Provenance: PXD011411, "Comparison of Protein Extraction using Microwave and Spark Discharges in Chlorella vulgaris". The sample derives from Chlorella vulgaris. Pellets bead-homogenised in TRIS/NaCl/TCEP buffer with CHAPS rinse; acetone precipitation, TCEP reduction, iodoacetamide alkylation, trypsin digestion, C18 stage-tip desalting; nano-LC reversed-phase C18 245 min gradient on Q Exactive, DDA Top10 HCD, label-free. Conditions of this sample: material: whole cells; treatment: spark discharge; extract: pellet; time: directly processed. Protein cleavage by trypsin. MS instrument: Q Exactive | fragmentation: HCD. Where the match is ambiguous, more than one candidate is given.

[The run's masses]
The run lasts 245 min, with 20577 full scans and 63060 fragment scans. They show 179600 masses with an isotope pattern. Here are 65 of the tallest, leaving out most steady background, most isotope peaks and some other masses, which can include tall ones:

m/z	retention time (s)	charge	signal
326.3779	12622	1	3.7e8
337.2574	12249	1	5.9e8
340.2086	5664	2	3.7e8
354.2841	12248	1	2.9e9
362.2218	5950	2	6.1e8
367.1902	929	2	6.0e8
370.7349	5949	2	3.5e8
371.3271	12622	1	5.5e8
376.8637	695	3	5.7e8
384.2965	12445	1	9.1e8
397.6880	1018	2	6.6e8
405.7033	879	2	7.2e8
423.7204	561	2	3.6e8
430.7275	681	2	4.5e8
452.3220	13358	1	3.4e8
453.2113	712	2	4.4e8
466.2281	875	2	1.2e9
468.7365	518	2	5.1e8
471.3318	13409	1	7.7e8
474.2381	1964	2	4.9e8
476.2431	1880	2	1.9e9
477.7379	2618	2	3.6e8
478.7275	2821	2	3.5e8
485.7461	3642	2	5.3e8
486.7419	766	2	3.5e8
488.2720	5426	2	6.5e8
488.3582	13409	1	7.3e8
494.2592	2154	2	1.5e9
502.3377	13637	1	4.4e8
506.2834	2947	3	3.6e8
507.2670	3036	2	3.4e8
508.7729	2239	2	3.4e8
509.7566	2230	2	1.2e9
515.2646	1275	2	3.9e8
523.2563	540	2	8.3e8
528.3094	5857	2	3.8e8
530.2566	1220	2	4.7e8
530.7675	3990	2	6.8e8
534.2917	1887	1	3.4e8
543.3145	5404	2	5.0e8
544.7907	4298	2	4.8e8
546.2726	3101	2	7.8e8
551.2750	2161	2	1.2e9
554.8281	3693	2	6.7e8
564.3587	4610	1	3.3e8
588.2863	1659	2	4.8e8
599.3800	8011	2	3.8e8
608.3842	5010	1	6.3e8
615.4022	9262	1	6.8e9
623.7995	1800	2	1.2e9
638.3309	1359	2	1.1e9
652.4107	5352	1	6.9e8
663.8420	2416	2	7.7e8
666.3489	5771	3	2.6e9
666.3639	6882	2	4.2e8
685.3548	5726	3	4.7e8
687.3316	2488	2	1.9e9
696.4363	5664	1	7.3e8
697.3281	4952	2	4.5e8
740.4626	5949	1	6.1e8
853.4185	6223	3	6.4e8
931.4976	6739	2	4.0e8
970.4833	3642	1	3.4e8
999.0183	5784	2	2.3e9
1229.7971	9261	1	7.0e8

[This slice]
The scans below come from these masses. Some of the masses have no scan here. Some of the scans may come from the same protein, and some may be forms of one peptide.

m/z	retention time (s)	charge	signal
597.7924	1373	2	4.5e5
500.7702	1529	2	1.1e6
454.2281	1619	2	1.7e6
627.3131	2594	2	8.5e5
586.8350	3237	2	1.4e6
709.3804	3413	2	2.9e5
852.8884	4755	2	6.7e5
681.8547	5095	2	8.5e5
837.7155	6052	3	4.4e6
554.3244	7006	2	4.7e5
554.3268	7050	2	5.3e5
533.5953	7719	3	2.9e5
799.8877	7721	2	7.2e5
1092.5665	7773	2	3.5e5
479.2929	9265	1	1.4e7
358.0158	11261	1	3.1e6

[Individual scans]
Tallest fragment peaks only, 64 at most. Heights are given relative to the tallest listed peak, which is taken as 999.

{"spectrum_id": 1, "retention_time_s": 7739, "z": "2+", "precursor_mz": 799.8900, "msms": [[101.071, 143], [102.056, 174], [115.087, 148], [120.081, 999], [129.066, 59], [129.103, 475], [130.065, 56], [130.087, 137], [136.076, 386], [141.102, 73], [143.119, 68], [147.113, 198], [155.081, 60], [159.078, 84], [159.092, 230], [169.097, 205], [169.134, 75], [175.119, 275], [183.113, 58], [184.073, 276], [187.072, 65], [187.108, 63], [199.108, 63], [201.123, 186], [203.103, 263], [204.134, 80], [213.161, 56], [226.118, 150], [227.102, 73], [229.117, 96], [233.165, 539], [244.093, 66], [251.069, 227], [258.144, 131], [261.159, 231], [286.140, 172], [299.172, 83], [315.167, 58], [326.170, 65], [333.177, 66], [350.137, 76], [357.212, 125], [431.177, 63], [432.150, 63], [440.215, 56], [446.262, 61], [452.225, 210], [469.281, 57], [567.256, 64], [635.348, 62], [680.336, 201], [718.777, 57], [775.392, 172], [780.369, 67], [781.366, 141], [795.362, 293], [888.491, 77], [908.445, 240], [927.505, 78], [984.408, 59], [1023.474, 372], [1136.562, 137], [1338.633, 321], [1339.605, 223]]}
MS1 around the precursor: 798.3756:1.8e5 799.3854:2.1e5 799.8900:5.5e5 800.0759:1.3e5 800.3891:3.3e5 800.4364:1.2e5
Explained peaks: [(120.081, "immonium F"), (233.165, "a2"), (136.076, "immonium Y"), (1023.474, "y8"), (795.362, "y6"), (175.119, "y1"), (908.445, "y7"), (261.159, "b2"), (452.225, "y3"), (680.336, "y5"), (201.123, "DL-28 internal"), (1136.562, "y9"), (229.117, "DL internal"), (350.137, "FSD internal"), (567.256, "y4"), (431.177, "SDLD internal")]
Candidate peptides:
1) LFSDLDIDLDNYR	99%

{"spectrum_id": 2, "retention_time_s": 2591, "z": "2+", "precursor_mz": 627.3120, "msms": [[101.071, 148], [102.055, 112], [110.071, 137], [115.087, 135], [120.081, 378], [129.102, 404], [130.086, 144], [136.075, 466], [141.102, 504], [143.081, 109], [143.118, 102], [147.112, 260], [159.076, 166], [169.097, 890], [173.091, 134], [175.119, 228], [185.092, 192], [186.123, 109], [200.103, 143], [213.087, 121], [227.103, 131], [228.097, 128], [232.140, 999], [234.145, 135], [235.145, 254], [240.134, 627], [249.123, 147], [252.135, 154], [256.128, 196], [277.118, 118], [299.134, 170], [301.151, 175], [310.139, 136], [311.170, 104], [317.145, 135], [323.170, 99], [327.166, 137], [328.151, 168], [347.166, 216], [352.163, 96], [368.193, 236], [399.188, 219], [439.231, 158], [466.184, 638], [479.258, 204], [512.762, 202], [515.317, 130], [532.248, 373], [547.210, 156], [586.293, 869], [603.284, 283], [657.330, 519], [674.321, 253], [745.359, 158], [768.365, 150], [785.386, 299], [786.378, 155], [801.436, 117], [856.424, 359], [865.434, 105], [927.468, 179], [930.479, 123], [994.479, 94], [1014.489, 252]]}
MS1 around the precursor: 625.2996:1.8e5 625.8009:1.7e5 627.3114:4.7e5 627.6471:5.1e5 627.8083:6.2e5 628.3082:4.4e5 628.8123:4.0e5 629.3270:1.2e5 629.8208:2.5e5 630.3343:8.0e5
Explained peaks: [(232.140, "y2"), (169.097, "b2"), (240.134, "b3"), (141.102, "a2"), (532.248, "y6"), (603.284, "y7"), (674.321, "y8"), (1014.489, "y12"), (175.119, "y1"), (347.166, "y3"), (745.359, "y9"), (200.103, "AAG internal"), (311.170, "AAPA internal")]
Candidate peptides:
1) PAAPATAAAGGADGR	99%

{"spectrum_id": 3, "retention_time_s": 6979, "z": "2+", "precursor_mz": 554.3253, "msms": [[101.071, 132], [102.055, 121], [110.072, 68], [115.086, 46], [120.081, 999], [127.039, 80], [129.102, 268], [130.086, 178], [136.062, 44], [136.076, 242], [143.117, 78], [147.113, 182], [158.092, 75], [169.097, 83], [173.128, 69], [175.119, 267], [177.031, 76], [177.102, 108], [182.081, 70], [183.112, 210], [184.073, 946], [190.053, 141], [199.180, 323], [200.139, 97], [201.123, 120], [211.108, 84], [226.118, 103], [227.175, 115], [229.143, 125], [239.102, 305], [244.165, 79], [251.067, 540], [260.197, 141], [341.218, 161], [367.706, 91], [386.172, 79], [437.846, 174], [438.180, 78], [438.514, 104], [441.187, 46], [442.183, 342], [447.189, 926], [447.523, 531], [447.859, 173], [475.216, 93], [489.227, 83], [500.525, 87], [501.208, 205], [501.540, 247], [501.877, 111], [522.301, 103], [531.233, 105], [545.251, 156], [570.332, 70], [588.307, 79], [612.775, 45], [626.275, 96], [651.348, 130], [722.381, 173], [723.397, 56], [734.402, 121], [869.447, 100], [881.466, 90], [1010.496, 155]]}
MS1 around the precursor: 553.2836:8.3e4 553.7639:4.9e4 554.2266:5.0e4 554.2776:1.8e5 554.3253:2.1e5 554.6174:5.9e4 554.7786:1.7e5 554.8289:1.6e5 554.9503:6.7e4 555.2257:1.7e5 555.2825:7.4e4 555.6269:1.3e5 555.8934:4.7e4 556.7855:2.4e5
Explained peaks: [(120.081, "immonium F"), (199.180, "a2"), (129.102, "y1-18"), (136.076, "immonium Y"), (147.113, "y1"), (130.086, "y1-17"), (260.197, "y2"), (734.402, "y6"), (227.175, "b2"), (475.216, "PYVD internal"), (367.706, "y6^2"), (881.466, "y7")]
Candidate peptides:
1) LIFPYVDLK	95%

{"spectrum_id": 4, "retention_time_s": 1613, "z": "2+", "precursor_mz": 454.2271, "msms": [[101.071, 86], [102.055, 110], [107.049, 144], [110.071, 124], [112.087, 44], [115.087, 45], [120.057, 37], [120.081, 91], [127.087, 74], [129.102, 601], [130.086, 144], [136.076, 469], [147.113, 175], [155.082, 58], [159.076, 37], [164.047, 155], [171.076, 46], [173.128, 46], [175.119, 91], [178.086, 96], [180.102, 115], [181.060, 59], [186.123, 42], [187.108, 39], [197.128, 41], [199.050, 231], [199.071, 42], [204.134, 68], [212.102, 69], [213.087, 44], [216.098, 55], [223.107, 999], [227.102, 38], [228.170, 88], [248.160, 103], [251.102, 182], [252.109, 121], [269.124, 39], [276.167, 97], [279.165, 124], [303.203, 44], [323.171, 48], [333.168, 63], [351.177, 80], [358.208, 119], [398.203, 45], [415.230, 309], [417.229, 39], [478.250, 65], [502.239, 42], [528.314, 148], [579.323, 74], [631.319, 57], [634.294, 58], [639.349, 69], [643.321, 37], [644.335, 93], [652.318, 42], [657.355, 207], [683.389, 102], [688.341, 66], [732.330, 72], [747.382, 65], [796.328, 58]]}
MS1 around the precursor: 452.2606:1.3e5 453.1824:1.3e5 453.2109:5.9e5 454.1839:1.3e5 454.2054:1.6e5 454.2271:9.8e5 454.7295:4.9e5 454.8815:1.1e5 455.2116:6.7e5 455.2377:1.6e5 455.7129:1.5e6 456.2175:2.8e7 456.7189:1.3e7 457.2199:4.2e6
Explained peaks: [(223.107, "a2"), (129.102, "y1-18"), (136.076, "immonium Y"), (415.230, "y4"), (657.355, "y6"), (251.102, "b2"), (147.113, "y1"), (528.314, "y5"), (130.086, "y1-17"), (358.208, "y3"), (102.055, "immonium E"), (639.349, "y6-18"), (398.203, "y4-17"), (269.124, "GPN internal")]
Candidate peptides:
1) SYEIGPNK	85%
2) none of these	15%

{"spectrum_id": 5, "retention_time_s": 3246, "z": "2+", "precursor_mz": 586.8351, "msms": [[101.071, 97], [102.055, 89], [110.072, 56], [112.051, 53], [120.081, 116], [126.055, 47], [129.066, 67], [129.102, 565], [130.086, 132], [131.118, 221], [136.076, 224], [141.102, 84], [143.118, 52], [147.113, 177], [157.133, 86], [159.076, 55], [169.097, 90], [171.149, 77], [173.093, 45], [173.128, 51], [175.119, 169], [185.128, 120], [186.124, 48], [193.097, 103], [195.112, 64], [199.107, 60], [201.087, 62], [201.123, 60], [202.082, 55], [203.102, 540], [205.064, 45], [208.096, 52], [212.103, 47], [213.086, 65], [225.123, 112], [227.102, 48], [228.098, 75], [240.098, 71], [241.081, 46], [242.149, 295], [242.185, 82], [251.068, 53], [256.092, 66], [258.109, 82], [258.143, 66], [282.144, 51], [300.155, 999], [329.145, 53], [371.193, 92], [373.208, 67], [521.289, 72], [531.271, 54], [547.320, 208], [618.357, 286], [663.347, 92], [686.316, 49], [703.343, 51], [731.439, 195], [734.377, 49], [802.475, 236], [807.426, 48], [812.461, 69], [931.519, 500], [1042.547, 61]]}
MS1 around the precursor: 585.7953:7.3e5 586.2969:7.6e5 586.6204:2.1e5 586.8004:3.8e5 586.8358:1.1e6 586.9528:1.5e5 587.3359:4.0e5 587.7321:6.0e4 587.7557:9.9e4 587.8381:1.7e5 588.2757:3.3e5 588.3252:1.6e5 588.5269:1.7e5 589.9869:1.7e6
Explained peaks: [(931.519, "y9"), (242.149, "b2"), (618.357, "y6"), (802.475, "y8"), (547.320, "y5"), (731.439, "y7"), (175.119, "y1"), (225.123, "b2-17"), (101.071, "immonium Q"), (371.193, "b3"), (102.055, "immonium E"), (521.289, "y10-18^2"), (373.208, "GTTI internal"), (1042.547, "y10-17"), (329.145, "QEA internal")]
Candidate peptides:
1) LQEALAGTTIR	99%

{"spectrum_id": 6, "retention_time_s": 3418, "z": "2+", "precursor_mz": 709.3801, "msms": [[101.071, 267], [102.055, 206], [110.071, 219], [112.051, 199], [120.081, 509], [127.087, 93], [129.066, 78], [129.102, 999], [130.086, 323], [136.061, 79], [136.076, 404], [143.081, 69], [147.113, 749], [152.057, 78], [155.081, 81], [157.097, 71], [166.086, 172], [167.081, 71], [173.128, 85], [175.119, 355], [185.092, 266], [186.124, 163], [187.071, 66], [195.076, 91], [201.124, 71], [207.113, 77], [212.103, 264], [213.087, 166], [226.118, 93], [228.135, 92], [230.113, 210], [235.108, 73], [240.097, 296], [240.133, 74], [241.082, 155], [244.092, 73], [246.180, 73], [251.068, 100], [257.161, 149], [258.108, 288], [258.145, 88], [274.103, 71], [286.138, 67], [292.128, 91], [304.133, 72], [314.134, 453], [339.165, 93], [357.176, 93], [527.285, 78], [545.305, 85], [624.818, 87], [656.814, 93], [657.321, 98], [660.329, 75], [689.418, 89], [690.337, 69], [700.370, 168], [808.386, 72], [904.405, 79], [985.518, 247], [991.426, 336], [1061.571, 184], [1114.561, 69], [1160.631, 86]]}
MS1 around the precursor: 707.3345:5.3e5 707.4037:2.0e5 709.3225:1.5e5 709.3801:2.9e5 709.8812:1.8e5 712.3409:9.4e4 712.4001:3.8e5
Explained peaks: [(129.102, "y1-18"), (147.113, "y1"), (130.086, "y1-17"), (240.097, "b2-18"), (258.108, "b2"), (101.071, "a1"), (230.113, "a2"), (102.055, "immonium E"), (700.370, "precursor-18^2"), (241.082, "b2-17"), (257.161, "y2-18"), (357.176, "b3"), (339.165, "b3-18"), (689.418, "y6"), (258.145, "y2-17"), (274.103, "SGE internal"), (286.138, "GEV internal")]
Candidate peptides:
1) QEVSGEVLTTVQK	90%

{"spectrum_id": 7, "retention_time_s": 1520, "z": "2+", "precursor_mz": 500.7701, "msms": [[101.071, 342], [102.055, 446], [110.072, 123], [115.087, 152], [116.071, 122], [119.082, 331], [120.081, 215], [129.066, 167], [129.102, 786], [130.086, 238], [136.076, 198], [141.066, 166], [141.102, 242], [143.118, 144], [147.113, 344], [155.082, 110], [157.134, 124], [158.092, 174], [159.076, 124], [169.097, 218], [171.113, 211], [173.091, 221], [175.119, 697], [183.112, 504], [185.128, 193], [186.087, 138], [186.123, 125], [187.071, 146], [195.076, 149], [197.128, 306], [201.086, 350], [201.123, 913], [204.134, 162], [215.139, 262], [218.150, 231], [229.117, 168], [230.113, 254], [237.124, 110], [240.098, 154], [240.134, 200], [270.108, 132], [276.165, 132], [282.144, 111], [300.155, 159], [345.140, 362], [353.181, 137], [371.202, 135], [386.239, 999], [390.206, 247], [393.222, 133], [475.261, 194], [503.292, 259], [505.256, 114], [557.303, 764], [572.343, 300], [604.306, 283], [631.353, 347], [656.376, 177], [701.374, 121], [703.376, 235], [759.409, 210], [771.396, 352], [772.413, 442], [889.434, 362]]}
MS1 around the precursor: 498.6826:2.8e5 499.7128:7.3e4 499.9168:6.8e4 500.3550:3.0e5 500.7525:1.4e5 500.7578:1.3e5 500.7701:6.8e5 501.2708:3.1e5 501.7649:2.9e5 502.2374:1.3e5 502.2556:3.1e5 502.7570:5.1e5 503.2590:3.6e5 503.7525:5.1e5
Explained peaks: [(386.239, "y4"), (201.123, "a2"), (129.102, "y1-18"), (102.055, "a1"), (772.413, "y8"), (147.113, "y1"), (572.343, "y6"), (130.086, "y1-17"), (218.150, "y2"), (240.134, "PAA internal"), (229.117, "b2"), (300.155, "b3"), (701.374, "y7"), (282.144, "b3-18")]
Candidate peptides:
1) EVAESVPAAK	99%

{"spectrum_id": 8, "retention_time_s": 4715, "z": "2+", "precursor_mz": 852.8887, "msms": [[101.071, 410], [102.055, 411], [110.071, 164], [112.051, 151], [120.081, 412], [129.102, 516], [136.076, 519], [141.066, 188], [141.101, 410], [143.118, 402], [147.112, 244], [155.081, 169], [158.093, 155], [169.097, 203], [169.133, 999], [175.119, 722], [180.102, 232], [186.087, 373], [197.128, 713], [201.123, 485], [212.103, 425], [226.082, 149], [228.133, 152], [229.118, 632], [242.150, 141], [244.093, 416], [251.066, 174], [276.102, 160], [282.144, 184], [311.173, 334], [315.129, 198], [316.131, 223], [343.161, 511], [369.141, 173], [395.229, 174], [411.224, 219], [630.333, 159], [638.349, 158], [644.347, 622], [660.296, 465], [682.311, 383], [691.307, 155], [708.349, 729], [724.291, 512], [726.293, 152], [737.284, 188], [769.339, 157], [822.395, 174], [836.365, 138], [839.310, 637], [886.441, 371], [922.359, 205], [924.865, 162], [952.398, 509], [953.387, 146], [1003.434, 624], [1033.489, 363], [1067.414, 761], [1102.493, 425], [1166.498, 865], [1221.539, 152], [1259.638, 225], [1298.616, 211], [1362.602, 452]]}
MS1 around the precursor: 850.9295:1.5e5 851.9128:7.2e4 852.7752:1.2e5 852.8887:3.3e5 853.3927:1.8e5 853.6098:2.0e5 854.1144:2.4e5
Explained peaks: [(1166.498, "y10"), (1067.414, "y9"), (175.119, "y1"), (839.310, "y7"), (229.118, "b2"), (1003.434, "y9-64"), (724.291, "y6"), (343.161, "b3"), (952.398, "y8"), (201.123, "a2"), (660.296, "y6-64"), (1362.602, "y12"), (1102.493, "y10-64"), (102.055, "immonium E"), (311.173, "NPV internal"), (411.224, "PVVD internal"), (1298.616, "y12-64"), (638.349, "b6"), (158.093, "y1-17")]
Candidate peptides:
1) VENPVVDLDGDEM[Oxidation]TR	98%

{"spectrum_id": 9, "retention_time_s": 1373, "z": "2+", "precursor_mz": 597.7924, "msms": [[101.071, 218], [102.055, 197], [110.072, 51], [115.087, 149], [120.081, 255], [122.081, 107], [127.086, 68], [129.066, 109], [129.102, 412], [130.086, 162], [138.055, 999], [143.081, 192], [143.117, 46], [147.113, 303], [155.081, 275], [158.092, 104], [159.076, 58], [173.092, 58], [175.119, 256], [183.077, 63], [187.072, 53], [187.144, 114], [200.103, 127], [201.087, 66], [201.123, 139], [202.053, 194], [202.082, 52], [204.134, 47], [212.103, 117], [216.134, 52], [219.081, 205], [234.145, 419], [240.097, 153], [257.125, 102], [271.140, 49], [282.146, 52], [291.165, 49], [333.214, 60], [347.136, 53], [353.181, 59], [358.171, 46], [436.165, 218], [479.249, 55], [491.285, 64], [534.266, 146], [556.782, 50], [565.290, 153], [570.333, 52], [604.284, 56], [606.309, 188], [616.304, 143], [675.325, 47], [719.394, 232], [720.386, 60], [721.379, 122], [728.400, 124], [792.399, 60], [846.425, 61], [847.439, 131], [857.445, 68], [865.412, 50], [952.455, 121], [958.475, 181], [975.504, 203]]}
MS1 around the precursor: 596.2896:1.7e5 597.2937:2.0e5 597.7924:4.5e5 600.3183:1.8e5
Explained peaks: [(234.145, "y2"), (129.102, "y1-18"), (147.113, "y1"), (155.081, "b2-64"), (719.394, "y7"), (101.071, "immonium Q"), (219.081, "b2"), (975.504, "y9"), (606.309, "y6"), (958.475, "y9-17"), (130.086, "y1-17"), (847.439, "y8"), (491.285, "y5"), (333.214, "y3"), (479.249, "y9-18^2"), (347.136, "b3"), (216.134, "y2-18")]
Candidate peptides:
1) AM[Oxidation]QQLDSAVSK picked at isotope +1	90%

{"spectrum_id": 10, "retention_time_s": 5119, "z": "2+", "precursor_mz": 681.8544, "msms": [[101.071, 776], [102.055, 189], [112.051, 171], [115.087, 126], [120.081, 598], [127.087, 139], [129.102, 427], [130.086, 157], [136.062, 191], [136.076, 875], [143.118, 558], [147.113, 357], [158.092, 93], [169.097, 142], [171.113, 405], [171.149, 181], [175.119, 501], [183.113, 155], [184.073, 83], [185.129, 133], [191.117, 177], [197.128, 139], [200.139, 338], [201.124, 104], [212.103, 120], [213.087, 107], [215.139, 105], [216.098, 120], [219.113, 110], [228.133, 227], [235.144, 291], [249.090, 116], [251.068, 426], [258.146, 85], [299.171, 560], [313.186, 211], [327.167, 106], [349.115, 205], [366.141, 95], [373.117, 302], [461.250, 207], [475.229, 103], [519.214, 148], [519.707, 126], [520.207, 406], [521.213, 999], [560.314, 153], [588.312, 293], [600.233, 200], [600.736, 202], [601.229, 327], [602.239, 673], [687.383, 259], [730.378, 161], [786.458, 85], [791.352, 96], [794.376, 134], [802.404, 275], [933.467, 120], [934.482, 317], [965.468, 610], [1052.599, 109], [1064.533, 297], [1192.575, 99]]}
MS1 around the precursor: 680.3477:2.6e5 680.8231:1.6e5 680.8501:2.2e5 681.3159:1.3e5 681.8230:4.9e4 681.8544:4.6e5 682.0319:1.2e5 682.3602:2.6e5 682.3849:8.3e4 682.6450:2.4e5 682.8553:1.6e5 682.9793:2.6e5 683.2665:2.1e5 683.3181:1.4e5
Explained peaks: [(136.076, "immonium Y"), (101.071, "immonium Q"), (965.468, "y8"), (299.171, "b3"), (143.118, "a2"), (175.119, "y1"), (171.113, "b2"), (1064.533, "y9"), (588.312, "y5"), (802.404, "y7"), (687.383, "y6"), (475.229, "y4"), (158.092, "y1-17")]
Candidate peptides:
1) AVQVYDVLNADR	99%

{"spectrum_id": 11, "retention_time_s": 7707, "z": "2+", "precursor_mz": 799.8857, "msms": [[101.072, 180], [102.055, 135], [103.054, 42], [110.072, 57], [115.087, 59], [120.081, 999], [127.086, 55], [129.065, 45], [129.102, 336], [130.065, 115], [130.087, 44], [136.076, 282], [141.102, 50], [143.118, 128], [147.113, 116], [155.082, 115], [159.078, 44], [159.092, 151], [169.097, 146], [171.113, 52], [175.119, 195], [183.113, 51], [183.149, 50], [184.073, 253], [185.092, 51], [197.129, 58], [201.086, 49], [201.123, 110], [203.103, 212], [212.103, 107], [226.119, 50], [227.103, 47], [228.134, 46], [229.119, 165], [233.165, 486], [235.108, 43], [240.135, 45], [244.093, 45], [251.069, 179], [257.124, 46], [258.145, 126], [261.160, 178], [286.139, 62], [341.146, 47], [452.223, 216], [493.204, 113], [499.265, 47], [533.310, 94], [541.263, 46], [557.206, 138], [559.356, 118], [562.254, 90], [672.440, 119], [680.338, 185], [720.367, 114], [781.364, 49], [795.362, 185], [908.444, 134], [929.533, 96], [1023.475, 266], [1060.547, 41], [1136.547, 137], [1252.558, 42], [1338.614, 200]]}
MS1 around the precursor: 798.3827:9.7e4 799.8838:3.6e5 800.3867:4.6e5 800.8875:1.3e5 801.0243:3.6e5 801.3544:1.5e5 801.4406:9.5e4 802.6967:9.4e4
The same precursor as scan 1. Recurring here: scan 1's b2, y1, y3, y5, y6, y7, y8 and y9.
Explained peaks: [(120.081, "immonium F"), (233.165, "a2"), (136.076, "immonium Y"), (1023.475, "y8"), (452.223, "y3"), (1338.614, "y11"), (175.119, "y1"), (680.338, "y5"), (795.362, "y6"), (261.160, "b2"), (229.119, "DL internal"), (1136.547, "y9"), (908.444, "y7"), (201.123, "DL-28 internal"), (235.108, "FS internal")]
Candidate peptides:
1) LFSDLDIDLDNYR	99%

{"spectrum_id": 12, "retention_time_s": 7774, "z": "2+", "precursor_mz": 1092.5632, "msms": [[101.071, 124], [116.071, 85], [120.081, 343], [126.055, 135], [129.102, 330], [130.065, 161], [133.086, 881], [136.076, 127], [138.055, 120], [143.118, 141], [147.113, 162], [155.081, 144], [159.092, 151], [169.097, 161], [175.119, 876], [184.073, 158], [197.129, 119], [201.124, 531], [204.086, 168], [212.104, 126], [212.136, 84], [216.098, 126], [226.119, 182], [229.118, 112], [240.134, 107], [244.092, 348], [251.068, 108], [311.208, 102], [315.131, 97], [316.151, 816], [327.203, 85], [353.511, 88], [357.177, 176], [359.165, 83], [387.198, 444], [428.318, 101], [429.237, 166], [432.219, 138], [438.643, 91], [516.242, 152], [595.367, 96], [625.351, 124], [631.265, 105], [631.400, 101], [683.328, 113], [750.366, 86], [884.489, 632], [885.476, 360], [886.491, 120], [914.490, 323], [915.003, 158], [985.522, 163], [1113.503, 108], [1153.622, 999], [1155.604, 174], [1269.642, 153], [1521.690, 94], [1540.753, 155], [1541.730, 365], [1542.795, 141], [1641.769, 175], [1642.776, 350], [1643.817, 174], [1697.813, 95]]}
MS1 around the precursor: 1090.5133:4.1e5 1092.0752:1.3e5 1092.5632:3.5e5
Explained peaks: [(1153.622, "y11"), (175.119, "y1"), (316.151, "b3"), (884.489, "y8"), (201.124, "b2"), (429.237, "b4"), (985.522, "y9"), (1540.753, "y15"), (432.219, "y4"), (625.351, "b6-18"), (683.328, "y13-17^2")]
Candidate peptides:
1) SLDLLTGTNDPATPELLAADR picked at isotope +1	55%
2) SLDLLTGTN[Deamidated]DPATPELLAADR	35%

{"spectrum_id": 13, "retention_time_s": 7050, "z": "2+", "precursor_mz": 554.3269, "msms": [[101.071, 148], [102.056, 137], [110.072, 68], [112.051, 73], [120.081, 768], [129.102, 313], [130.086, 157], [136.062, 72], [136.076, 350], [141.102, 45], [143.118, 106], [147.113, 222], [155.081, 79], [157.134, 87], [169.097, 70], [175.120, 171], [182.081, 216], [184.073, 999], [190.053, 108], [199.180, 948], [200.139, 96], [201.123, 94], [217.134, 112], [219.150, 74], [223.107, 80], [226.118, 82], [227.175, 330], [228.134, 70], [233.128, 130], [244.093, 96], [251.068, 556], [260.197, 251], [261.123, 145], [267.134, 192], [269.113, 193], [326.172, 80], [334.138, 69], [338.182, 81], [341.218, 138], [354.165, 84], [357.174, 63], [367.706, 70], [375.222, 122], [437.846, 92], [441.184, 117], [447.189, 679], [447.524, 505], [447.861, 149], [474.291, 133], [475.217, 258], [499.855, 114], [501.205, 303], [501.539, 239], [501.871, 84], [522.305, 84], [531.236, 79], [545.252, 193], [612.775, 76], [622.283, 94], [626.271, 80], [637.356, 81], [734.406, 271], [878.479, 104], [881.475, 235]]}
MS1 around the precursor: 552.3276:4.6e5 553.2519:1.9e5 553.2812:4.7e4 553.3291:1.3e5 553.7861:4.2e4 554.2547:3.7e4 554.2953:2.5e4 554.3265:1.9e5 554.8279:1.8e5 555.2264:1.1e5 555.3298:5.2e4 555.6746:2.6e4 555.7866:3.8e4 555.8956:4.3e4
Same precursor as scan 3. Recurring here: that scan's b2, y1, y2, y6, y6^2 and y7.
Explained peaks: [(199.180, "a2"), (120.081, "immonium F"), (136.076, "immonium Y"), (227.175, "b2"), (129.102, "y1-18"), (734.406, "y6"), (475.217, "PYVD internal"), (260.197, "y2"), (881.475, "y7"), (147.113, "y1"), (130.086, "y1-17"), (474.291, "y4"), (375.222, "y3"), (637.356, "y5"), (367.706, "y6^2")]
Candidate peptides:
1) LIFPYVDLK	99%

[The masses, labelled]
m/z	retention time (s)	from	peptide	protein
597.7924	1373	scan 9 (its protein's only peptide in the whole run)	AM[Oxidation]QQLDSAVSK picked at isotope +1	CBM20 domain-containing protein (A0A9D4TVT9) (rests on one peptide)
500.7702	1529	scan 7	EVAESVPAAK	Malonyl-CoA:ACP transacylase (MAT) domain-containing protein (A0A9D4Z149)
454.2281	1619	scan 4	SYEIGPNK	Malonyl-CoA:ACP transacylase (MAT) domain-containing protein (A0A9D4Z149)
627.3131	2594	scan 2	PAAPATAAAGGADGR	starch synthase (A0A9D4TPQ7)
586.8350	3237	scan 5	LQEALAGTTIR	Malonyl-CoA:ACP transacylase (MAT) domain-containing protein (A0A9D4Z149)
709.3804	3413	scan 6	QEVSGEVLTTVQK	Uncharacterized protein (A0A9D4TYM6)
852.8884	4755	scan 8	VENPVVDLDGDEM[Oxidation]TR	Isocitrate dehydrogenase [NADP] (A0A9D4YYY1)
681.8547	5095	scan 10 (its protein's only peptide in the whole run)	AVQVYDVLNADR	Large ribosomal subunit protein uL4c (A0A9D4TG73) (rests on one peptide)
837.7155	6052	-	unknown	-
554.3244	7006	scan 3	LIFPYVDLK	Isocitrate dehydrogenase [NADP] (A0A9D4YYY1)
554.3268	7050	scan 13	LIFPYVDLK	Isocitrate dehydrogenase [NADP] (A0A9D4YYY1)
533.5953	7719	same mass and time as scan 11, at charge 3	LFSDLDIDLDNYR	Uncharacterized protein (A0A9D4TYM6)
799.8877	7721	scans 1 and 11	LFSDLDIDLDNYR	Uncharacterized protein (A0A9D4TYM6)
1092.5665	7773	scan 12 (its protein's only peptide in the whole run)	SLDLLTGTNDPATPELLAADR picked at isotope +1 (uncertain)	CBM20 domain-containing protein (A0A9D4TVT9) (rests on one peptide)
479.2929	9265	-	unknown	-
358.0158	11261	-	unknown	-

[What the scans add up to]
- Scans 1, 6 and 11: 2 peptides of Uncharacterized protein (D9Q98_000573, A0A9D4TYM6). These scans cover residues 52-64 and 72-84 of its 341 residues.
- Scans 3, 8 and 13: 2 peptides of Isocitrate dehydrogenase [NADP] (D9Q98_003593, A0A9D4YYY1). These scans cover residues 45-59 and 69-77 of its 453 residues.
- Scans 4, 5 and 7: 3 peptides of Malonyl-CoA:ACP transacylase (MAT) domain-containing protein (D9Q98_006284, A0A9D4Z149). These scans cover residues 61-70, 260-270 and 320-327 of its 347 residues.
- Scans 9 and 12: 2 peptides of CBM20 domain-containing protein (D9Q98_001979, A0A9D4TVT9). These scans cover residues 288-319 of its 360 residues.